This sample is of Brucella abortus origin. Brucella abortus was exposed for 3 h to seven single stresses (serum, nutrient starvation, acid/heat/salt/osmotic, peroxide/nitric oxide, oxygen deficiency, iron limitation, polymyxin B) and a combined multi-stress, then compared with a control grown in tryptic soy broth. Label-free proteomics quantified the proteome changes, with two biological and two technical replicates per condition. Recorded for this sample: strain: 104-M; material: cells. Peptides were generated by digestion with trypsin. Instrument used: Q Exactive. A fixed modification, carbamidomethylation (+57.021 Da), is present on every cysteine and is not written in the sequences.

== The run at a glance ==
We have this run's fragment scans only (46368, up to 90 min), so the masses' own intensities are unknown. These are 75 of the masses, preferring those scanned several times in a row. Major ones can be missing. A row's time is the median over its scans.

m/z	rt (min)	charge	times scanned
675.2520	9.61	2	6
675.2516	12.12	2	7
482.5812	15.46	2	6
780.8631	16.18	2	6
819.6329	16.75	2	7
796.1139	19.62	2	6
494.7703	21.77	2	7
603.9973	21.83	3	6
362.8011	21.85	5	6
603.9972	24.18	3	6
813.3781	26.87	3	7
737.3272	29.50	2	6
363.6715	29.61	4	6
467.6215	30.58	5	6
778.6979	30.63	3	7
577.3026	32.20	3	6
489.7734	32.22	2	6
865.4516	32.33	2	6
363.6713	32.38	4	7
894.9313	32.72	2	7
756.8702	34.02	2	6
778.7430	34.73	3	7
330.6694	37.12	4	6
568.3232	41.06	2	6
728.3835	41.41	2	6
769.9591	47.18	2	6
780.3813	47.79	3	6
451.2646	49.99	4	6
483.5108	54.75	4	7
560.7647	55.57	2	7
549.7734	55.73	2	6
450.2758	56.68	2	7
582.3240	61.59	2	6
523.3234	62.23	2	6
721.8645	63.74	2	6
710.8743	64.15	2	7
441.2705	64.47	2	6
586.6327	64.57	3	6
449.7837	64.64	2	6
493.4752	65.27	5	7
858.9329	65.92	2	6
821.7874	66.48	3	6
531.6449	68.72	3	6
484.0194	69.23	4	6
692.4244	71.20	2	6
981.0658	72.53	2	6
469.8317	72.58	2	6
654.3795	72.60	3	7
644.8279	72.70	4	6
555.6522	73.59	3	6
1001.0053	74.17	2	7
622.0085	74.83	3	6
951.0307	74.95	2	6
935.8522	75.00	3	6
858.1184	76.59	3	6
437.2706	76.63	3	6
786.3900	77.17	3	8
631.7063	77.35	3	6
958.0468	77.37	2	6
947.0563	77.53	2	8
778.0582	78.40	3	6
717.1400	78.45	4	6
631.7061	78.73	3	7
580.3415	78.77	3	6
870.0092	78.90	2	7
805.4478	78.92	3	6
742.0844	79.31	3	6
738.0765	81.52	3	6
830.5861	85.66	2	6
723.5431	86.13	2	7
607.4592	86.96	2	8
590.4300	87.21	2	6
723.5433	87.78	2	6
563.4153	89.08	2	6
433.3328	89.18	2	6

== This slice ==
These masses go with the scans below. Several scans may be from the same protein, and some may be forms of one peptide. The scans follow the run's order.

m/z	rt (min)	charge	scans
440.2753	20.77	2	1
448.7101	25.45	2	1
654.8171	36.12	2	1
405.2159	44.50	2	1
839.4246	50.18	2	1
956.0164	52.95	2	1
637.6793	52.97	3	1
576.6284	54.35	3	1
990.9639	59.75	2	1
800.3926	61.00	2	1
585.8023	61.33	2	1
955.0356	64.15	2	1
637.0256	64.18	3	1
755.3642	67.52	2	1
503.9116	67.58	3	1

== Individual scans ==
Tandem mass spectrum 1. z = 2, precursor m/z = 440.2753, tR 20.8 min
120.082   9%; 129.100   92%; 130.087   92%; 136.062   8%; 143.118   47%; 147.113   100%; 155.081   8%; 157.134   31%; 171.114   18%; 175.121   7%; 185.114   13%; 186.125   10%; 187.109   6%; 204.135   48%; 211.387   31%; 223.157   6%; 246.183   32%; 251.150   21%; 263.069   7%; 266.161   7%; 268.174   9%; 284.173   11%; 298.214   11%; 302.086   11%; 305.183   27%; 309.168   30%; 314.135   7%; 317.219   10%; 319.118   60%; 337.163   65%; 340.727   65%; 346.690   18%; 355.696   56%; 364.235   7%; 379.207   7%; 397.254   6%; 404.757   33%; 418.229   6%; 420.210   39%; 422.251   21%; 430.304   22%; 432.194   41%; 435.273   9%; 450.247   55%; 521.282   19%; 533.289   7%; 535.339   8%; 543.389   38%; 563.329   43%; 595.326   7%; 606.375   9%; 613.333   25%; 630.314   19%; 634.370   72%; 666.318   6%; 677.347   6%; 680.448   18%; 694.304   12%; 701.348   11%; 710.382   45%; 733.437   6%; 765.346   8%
First choice: AGAHIIAVK, 0.99
From: Pyruvate carboxylase (pyc, Q57BA2)
Assignments: y1 = 147.113 | y1-NH3 = 130.087 | b7 = 634.370 | y6^2 = 340.727 | b4 = 337.163 | b5 = 450.247 | int AV-CO = 143.118 | b6 = 563.329 | y5 = 543.389 | y8^2 = 404.757 | y2 = 246.183 | a4 = 309.168 | y4 = 430.304 | int HI = 251.150 | a5 = 422.251 | int AV = 171.114 | y6 = 680.448 | int IIA = 298.214 | y3 = 317.219 | int AHII = 435.273 | a7 = 606.375 | a6 = 535.339 | int HII = 364.235 | int HI-CO = 223.157 | b8 = 733.437

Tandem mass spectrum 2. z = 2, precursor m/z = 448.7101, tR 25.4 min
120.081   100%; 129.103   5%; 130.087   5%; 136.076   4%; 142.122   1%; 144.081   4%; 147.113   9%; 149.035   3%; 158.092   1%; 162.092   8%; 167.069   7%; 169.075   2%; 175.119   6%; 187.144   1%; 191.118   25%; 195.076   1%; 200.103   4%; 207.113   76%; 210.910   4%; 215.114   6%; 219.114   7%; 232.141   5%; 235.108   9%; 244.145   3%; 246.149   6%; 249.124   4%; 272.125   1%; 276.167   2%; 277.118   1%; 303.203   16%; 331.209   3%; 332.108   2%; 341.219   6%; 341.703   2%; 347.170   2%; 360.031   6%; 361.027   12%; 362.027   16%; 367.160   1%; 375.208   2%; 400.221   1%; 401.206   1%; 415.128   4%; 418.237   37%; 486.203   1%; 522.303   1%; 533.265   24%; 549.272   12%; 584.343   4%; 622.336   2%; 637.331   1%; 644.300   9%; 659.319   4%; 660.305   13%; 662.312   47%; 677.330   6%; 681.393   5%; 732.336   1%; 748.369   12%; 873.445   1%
First choice: SFEDSVGR, 0.99
From: Pyruvate carboxylase (pyc, Q57BA2)
Assignments: F immonium = 120.081 | a2 = 207.113 | y6 = 662.312 | y4 = 418.237 | y5 = 533.265 | b2 = 235.108 | y6-H2O = 644.300 | y2-NH3 = 215.114 | y1 = 175.119 | y2 = 232.141 | int FE-CO = 249.124 | y3 = 331.209 | int EDS = 332.108 | int FE = 277.118 | y1-NH3 = 158.092

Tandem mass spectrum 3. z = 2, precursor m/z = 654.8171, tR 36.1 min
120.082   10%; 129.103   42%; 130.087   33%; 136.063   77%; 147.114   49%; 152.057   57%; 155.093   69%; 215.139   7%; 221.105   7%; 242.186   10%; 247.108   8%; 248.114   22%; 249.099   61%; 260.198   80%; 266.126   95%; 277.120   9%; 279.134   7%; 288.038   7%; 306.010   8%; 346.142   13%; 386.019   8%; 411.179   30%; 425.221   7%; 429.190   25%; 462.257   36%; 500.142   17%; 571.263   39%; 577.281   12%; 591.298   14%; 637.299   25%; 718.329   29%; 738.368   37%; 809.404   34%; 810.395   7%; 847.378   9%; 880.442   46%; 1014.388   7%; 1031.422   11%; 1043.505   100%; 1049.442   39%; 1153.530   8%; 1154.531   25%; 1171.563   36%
First choice: HQYAAFESDLK, 0.99
From: Pyruvate carboxylase (pyc, Q57BA2)
Assignments: y9 = 1043.505 | b2 = 266.126 | y2 = 260.198 | b2-NH3 = 249.099 | y1 = 147.114 | y8 = 880.442 | y1-H2O = 129.103 | b9 = 1049.442 | b5 = 571.263 | y6 = 738.368 | y4 = 462.257 | y10 = 1171.563 | y7 = 809.404 | y1-NH3 = 130.087 | b3-H2O = 411.179 | b6 = 718.329 | b3 = 429.190 | y10-NH3 = 1154.531 | b2-H2O = 248.114 | y5 = 591.298 | y10-H2O^2 = 577.281 | b9-H2O = 1031.422 | F immonium = 120.082 | y2-H2O = 242.186 | b7 = 847.378 | int FE = 277.120

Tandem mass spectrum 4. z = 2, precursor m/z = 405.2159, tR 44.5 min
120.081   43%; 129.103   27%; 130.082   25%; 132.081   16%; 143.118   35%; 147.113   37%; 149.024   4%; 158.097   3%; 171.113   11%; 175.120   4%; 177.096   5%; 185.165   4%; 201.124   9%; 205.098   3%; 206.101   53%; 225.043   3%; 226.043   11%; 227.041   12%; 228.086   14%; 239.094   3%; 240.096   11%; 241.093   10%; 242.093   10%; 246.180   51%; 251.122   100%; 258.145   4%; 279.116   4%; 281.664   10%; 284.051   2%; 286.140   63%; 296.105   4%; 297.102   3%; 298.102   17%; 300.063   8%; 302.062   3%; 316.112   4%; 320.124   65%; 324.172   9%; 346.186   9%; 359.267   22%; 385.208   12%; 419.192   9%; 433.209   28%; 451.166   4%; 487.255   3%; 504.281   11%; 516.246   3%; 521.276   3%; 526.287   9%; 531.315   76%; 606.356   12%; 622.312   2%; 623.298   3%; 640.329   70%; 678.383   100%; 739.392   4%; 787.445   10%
First choice: MFGDIVK, 0.98
From: Pyruvate carboxylase (pyc, Q57BA2)
Assignments: y6 = 678.383 | a2 = 251.122 | y5 = 531.315 | int FGD = 320.124 | int GDI = 286.140 | y2 = 246.180 | F immonium = 120.081 | y1 = 147.113 | int FGDI = 433.209 | y1-H2O = 129.103 | y3 = 359.267 | int GDIV = 385.208 | b4 = 451.166 | b2 = 279.116 | int FG = 205.098

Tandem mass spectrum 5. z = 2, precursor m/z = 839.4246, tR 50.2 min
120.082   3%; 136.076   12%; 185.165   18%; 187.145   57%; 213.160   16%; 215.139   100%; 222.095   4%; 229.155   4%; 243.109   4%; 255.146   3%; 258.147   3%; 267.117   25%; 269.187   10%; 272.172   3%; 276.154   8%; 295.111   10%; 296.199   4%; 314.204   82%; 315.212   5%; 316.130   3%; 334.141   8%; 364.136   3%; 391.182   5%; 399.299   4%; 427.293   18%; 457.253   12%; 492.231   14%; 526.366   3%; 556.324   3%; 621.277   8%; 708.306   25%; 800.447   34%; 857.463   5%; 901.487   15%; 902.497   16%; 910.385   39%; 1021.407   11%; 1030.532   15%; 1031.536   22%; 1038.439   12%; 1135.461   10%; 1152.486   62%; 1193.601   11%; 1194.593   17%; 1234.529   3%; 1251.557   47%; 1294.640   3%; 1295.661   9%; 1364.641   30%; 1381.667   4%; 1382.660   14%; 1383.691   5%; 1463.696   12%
First choice: TLVIVNQAMSETDEK, 0.99
From: Pyruvate carboxylase (pyc, Q57BA2)
Assignments: b2 = 215.139 | b3 = 314.204 | y10 = 1152.486 | a2 = 187.145 | y11 = 1251.557 | y8 = 910.385 | y12 = 1364.641 | y6 = 708.306 | int LV-CO = 185.165 | b4 = 427.293 | int LV = 213.160 | y4 = 492.231 | y9 = 1038.439 | y13 = 1463.696 | y9-NH3 = 1021.407 | y10-NH3 = 1135.461 | y5 = 621.277 | y2 = 276.154 | y3 = 391.182 | int NQ = 243.109 | b3-H2O = 296.199 | a4 = 399.299 | y11-NH3 = 1234.529 | y2-H2O = 258.147 | b5 = 526.366

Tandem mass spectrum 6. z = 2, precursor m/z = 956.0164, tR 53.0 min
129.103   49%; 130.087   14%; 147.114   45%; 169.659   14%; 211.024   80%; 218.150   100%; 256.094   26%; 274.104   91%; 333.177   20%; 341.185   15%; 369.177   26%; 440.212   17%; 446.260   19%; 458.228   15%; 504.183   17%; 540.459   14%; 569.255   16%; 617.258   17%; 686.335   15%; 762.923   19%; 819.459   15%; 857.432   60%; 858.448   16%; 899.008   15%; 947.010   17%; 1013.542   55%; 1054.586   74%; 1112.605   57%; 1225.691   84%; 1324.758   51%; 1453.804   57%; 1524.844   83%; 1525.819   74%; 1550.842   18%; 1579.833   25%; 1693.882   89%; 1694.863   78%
First choice: DGTIAEVLVRPGEQIDAK, 0.99
From: Pyruvate carboxylase (pyc, Q57BA2)
Assignments: y2 = 218.150 | b3 = 274.104 | b16 = 1693.882 | y11 = 1225.691 | y14 = 1524.844 | b10 = 1054.586 | y8 = 857.432 | y10 = 1112.605 | y13 = 1453.804 | y9 = 1013.542 | y12 = 1324.758 | y1-H2O = 129.103 | y1 = 147.114 | b3-H2O = 256.094 | b4-H2O = 369.177 | y3 = 333.177 | y14^2 = 762.923 | y4 = 446.260 | b5-H2O = 440.212 | precursor-H2O^2 = 947.010 | b6-H2O = 569.255 | b5 = 458.228 | y15^2 = 819.459 | b7 = 686.335 | y1-NH3 = 130.087

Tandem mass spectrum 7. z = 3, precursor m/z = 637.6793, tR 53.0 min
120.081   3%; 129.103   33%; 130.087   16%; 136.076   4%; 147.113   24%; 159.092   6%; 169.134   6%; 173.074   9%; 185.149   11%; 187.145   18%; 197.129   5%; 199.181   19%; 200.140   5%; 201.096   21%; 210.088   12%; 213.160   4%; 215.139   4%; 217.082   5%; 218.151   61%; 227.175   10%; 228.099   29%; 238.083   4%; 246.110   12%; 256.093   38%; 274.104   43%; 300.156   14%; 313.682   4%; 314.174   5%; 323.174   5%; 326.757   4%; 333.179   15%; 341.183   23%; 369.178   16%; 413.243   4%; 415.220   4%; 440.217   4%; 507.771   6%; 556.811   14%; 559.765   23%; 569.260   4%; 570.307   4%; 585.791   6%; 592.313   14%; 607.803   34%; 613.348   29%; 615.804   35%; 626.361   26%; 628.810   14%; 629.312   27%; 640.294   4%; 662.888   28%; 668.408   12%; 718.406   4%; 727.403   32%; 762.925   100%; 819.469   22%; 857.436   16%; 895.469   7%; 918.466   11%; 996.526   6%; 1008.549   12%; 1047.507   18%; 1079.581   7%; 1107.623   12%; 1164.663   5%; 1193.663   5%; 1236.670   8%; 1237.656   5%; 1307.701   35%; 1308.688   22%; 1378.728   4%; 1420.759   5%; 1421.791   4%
Same neutral mass as scan 6, in a different charge state and at about the same time. Recurring here: scan 6's b3, y1, y2, y3, y8, y14^2 and y15^2.
First choice: DGTIAEVLVRPGEQIDAK, 0.99
From: Pyruvate carboxylase (pyc, Q57BA2)
Assignments: y14^2 = 762.925 | y2 = 218.151 | b3 = 274.104 | b3-H2O = 256.093 | y1-H2O = 129.103 | y13^2 = 727.403 | y11^2 = 613.348 | y12^2 = 662.888 | y1 = 147.113 | y15^2 = 819.469 | int TI-CO = 187.145 | y1-NH3 = 130.087 | b4-H2O = 369.178 | y8 = 857.436 | y3 = 333.179 | int AEV = 300.156 | y10^2 = 556.811 | a3 = 246.110 | y9-NH3 = 996.526 | int IAE = 314.174 | int TI-H2O = 197.129 | y2-H2O = 200.140 | y13-H2O^2 = 718.406 | int TI = 215.139 | int IAEV = 413.243 | int TIAE = 415.220 | int PGEQID = 640.294 | b5-H2O = 440.217 | int VL = 213.160 | b6-H2O = 569.260

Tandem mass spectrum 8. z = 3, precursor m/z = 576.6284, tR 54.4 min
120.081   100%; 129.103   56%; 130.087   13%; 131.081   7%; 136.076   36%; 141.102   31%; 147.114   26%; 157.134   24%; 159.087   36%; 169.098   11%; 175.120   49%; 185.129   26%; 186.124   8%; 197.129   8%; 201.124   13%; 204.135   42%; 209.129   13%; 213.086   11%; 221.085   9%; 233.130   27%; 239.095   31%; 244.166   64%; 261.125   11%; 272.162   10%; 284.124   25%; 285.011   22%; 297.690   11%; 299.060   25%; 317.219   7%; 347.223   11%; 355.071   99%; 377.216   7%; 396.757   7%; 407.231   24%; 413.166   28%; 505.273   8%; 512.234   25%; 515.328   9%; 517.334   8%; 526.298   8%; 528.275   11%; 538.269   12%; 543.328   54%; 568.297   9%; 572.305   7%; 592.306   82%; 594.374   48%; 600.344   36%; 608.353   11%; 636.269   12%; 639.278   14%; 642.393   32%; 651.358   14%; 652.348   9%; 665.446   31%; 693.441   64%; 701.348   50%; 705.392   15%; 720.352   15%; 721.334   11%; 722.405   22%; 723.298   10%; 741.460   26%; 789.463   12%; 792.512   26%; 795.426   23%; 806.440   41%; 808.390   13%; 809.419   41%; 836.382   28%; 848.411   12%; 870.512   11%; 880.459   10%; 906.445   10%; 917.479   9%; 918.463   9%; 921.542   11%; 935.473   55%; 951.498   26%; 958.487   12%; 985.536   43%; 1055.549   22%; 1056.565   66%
First choice: KLSDQEFASALMYPK, 0.99
From: Pyruvate carboxylase (pyc, Q57BA2)
Assignments: F immonium = 120.081 | y2 = 244.166 | y1-H2O = 129.103 | b6 = 701.348 | y7 = 809.419 | Y immonium = 136.076 | y1 = 147.114 | y3 = 407.231 | y6 = 722.405 | y5 = 651.358 | y1-NH3 = 130.087 | b7 = 848.411 | y4 = 538.269 | y4-NH3^2 = 261.125 | y8 = 880.459 | int SAL = 272.162 | b5 = 572.305

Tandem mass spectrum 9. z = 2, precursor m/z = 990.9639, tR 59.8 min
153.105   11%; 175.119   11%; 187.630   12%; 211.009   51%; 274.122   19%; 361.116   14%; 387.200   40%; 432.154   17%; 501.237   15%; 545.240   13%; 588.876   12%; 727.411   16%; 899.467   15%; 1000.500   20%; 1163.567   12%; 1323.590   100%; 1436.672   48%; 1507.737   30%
First choice: LCEAAICYTGDILNPDR, 0.99
From: Pyruvate carboxylase (pyc, Q57BA2)
Assignments: y11 = 1323.590 | y12 = 1436.672 | y3 = 387.200 | y13 = 1507.737 | y9 = 1000.500 | b2 = 274.122 | int CEAA = 432.154 | y6 = 727.411 | y8 = 899.467 | y4 = 501.237 | int CEA = 361.116 | b5 = 545.240 | y10 = 1163.567 | y1 = 175.119

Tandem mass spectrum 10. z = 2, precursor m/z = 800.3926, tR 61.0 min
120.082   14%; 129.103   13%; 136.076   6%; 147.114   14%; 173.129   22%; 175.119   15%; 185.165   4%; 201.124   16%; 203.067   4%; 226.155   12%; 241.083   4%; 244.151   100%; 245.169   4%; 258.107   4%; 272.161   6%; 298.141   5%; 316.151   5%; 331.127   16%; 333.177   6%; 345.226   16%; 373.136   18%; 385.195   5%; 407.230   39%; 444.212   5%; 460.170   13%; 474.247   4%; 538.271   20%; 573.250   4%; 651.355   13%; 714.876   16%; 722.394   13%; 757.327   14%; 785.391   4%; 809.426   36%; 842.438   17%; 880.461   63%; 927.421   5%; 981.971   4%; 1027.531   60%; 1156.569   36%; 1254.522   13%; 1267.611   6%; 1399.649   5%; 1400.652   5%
Against scan 8, this peptide measures about 128.09 Da lighter. Shared peaks include scan 8's y1, y3, y4, y5, y6, y7 and y8. Shifted by that mass: that scan's b5 to 444.212 (b4 here), b6 to 573.250 (b5 here).
First choice: LSDQEFASALMYPK, 0.99
From: Pyruvate carboxylase (pyc, Q57BA2)
Assignments: y8 = 880.461 | y9 = 1027.531 | y3 = 407.230 | y7 = 809.426 | y10 = 1156.569 | a2 = 173.129 | y4 = 538.271 | int DQE = 373.136 | b2 = 201.124 | int SDQ = 331.127 | y1 = 147.114 | F immonium = 120.082 | y5 = 651.355 | int SDQE = 460.170 | y6 = 722.394 | y1-H2O = 129.103 | y2-H2O = 226.155 | Y immonium = 136.076 | y11-NH3 = 1267.611 | int SAL = 272.161 | b3-H2O = 298.141 | b4 = 444.212 | y12 isotope = 1400.652 | b3 = 316.151 | y12 = 1399.649 | b5 = 573.250 | int QE = 258.107 | int SD = 203.067

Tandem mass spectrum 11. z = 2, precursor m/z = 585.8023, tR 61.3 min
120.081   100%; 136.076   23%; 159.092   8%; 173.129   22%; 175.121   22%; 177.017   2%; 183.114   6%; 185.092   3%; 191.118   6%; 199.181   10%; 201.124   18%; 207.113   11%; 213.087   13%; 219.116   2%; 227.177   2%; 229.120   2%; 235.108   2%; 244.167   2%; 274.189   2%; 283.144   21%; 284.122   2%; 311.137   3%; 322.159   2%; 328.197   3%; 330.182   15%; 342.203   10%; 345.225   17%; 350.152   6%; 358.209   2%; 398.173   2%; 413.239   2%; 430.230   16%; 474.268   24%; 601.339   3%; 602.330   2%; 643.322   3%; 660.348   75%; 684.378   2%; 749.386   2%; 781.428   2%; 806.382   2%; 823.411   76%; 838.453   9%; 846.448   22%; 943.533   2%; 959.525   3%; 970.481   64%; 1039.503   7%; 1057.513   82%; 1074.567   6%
First choice: ISFYWEAVR, 0.99
From: Pyruvate carboxylase (pyc, Q57BA2)
Assignments: F immonium = 120.081 | y8 = 1057.513 | y6 = 823.411 | y5 = 660.348 | y7 = 970.481 | y4 = 474.268 | Y immonium = 136.076 | y1 = 175.121 | a2 = 173.129 | int FY-CO = 283.144 | b2 = 201.124 | y3 = 345.225 | b3-H2O = 330.182 | int SF-CO = 207.113 | W immonium = 159.092 | y8-H2O = 1039.503 | b2-H2O = 183.114 | int YW = 350.152 | y3-NH3 = 328.197 | y5-NH3 = 643.322 | int FY = 311.137 | y6-NH3 = 806.382 | int SF = 235.108 | int SFY = 398.173 | y2 = 274.189

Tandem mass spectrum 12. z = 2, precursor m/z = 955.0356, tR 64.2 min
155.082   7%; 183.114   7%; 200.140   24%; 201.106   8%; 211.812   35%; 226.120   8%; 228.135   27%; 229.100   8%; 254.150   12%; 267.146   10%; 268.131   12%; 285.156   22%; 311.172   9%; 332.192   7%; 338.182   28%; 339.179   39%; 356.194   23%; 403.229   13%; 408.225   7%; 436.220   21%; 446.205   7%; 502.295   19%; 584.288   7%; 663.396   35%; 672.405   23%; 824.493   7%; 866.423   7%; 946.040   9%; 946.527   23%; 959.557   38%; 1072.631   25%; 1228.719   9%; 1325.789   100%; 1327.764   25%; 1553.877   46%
First choice: QVGAPMPGVISTVAVVAGQK, 0.99
From: Pyruvate carboxylase (pyc, Q57BA2)
Assignments: y14 = 1325.789 | y16 = 1553.877 | y10 = 959.557 | y14^2 = 663.396 | b4-H2O = 338.182 | b2 = 228.135 | y11 = 1072.631 | a2 = 200.140 | precursor-NH3^2 = 946.527 | b4 = 356.194 | y7 = 672.405 | b3 = 285.156 | b5-NH3 = 436.220 | y5 = 502.295 | y4 = 403.229 | b3-NH3 = 268.131 | int PGV = 254.150 | b3-H2O = 267.146 | precursor-H2O^2 = 946.040 | y13 = 1228.719 | int PM-CO = 201.106 | int GAP = 226.120 | int PM = 229.100 | b6 = 584.288 | int PG = 155.082 | y3 = 332.192

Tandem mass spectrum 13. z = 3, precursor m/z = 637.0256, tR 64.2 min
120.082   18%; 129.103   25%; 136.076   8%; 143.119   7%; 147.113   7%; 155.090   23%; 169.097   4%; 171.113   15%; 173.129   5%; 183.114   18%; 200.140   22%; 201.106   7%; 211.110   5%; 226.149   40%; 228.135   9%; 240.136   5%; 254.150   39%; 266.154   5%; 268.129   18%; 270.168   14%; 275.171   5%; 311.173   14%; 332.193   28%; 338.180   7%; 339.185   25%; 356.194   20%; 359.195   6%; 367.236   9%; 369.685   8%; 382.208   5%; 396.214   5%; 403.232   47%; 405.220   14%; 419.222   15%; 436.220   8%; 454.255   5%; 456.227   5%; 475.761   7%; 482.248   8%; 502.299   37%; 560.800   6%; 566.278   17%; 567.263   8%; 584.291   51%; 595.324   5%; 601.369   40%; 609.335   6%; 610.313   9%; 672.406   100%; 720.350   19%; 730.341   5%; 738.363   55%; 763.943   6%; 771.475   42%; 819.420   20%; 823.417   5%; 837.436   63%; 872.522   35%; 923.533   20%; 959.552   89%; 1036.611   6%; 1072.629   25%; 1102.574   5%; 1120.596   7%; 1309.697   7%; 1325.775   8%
The same neutral mass as scan 12, in a different charge state and at about the same time. Shared peaks include scan 12's b6, y3, y4, y5, y7, y10, y11 and y14.
First choice: QVGAPMPGVISTVAVVAGQK, 0.99
From: Pyruvate carboxylase (pyc, Q57BA2)
Assignments: y7 = 672.406 | y10 = 959.552 | b9 = 837.436 | b8 = 738.363 | b6 = 584.291 | y4 = 403.232 | y8 = 771.475 | y6 = 601.369 | int PGV = 254.150 | y5 = 502.299 | y9 = 872.522 | y3 = 332.193 | y11 = 1072.629 | y1-H2O = 129.103 | a2 = 200.140 | b4 = 356.194 | b9-H2O = 819.420 | b8-H2O = 720.350 | b3-NH3 = 268.129 | b6-H2O = 566.278 | int VA = 171.113 | int PGVI = 367.236 | b2 = 228.135 | int PMPGV = 482.248 | y14 = 1325.775 | b5-NH3 = 436.220 | b6-NH3 = 567.263 | y1 = 147.113 | b4-H2O = 338.180 | b12-H2O = 1120.596 | int VA-CO = 143.119 | int STVA = 359.195 | b2-NH3 = 211.110 | y2 = 275.171 | int AP = 169.097

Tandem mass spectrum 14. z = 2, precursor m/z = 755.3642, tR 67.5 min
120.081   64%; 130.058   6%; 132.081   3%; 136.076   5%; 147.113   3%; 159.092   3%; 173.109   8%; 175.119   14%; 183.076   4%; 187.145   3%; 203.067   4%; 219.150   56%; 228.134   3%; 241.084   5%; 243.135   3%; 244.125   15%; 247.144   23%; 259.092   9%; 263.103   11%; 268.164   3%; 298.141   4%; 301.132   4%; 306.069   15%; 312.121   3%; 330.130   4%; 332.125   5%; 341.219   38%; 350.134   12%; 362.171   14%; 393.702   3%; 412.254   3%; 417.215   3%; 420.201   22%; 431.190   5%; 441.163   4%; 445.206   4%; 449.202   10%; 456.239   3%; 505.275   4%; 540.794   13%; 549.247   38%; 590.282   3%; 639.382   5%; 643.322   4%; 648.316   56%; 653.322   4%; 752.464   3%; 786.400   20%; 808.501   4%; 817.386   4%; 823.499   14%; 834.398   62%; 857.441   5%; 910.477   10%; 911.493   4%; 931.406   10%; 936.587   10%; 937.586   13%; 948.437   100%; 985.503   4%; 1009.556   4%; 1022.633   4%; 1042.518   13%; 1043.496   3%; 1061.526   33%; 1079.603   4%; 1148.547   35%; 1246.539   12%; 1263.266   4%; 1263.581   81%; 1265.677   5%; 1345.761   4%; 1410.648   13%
First choice: VFDSLNWVENMR, 0.99
From: Pyruvate carboxylase (pyc, Q57BA2)
Assignments: y7 = 948.437 | y10 = 1263.581 | F immonium = 120.081 | y6 = 834.398 | a2 = 219.150 | y5 = 648.316 | y4 = 549.247 | y9 = 1148.547 | y8 = 1061.526 | b2 = 247.144 | y3 = 420.201 | y1 = 175.119 | b3 = 362.171 | y11 = 1410.648 | y10-NH3 = 1246.539 | int FDS = 350.134 | int FD = 263.103 | y7-NH3 = 931.406 | b4 = 449.202 | int FDS-H2O = 332.125 | b4-H2O = 431.190 | int NW = 301.132 | int DS = 203.067 | int LN = 228.134 | W immonium = 159.092
Another precursor seems to contribute: WGVSAAAPVAVAAAGGAAPAAAAEEK (3+, m/z 755.40): y1 = 147.113 | b7 = 643.322 | y8 = 786.400 | y9 = 857.441 | b10 = 910.477 | y11 = 985.503 | y12 = 1042.518

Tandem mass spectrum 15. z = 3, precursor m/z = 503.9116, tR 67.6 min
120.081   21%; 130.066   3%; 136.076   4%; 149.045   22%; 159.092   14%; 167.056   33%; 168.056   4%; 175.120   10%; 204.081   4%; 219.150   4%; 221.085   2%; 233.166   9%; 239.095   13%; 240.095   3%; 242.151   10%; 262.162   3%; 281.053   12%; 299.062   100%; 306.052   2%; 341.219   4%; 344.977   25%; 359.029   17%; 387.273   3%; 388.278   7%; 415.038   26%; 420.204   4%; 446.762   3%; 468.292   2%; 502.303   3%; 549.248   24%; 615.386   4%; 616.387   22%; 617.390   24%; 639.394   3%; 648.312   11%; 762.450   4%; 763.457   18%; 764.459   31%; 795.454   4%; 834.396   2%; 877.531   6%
The same neutral mass as scan 14, at another charge and at about the same time. The peaks in common include scan 14's y1, y3, y4, y5 and y6.
First choice: VFDSLNWVENMR, 0.90
From: Pyruvate carboxylase (pyc, Q57BA2)
Assignments: y4 = 549.248 | F immonium = 120.081 | W immonium = 159.092 | y5 = 648.312 | y1 = 175.120 | a2 = 219.150 | y3 = 420.204 | y6 = 834.396

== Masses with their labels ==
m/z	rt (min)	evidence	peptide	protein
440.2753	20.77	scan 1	AGAHIIAVK	pyc
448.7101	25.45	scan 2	SFEDSVGR	pyc
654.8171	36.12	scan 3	HQYAAFESDLK	pyc
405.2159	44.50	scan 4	MFGDIVK	pyc
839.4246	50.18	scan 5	TLVIVNQAMSETDEK	pyc
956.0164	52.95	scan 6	DGTIAEVLVRPGEQIDAK	pyc
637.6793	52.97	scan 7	DGTIAEVLVRPGEQIDAK	pyc
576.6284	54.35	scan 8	KLSDQEFASALMYPK	pyc
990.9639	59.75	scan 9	LCEAAICYTGDILNPDR	pyc
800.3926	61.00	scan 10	LSDQEFASALMYPK	pyc
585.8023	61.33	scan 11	ISFYWEAVR	pyc
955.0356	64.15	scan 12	QVGAPMPGVISTVAVVAGQK	pyc
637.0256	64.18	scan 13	QVGAPMPGVISTVAVVAGQK	pyc
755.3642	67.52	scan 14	VFDSLNWVENMR	pyc
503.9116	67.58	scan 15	VFDSLNWVENMR	pyc

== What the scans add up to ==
- Scans 1, 2, 3, 4, 5, 6, 7, 8, 9, 10, 11, 12, 13, 14 and 15: 12 peptides of Pyruvate carboxylase (pyc, Q57BA2). These scans cover residues 658-669, 681-697, 715-723, 815-834, 879-885, 972-994, 1036-1050, 1090-1109 and 1133-1150 of its 1158 residues.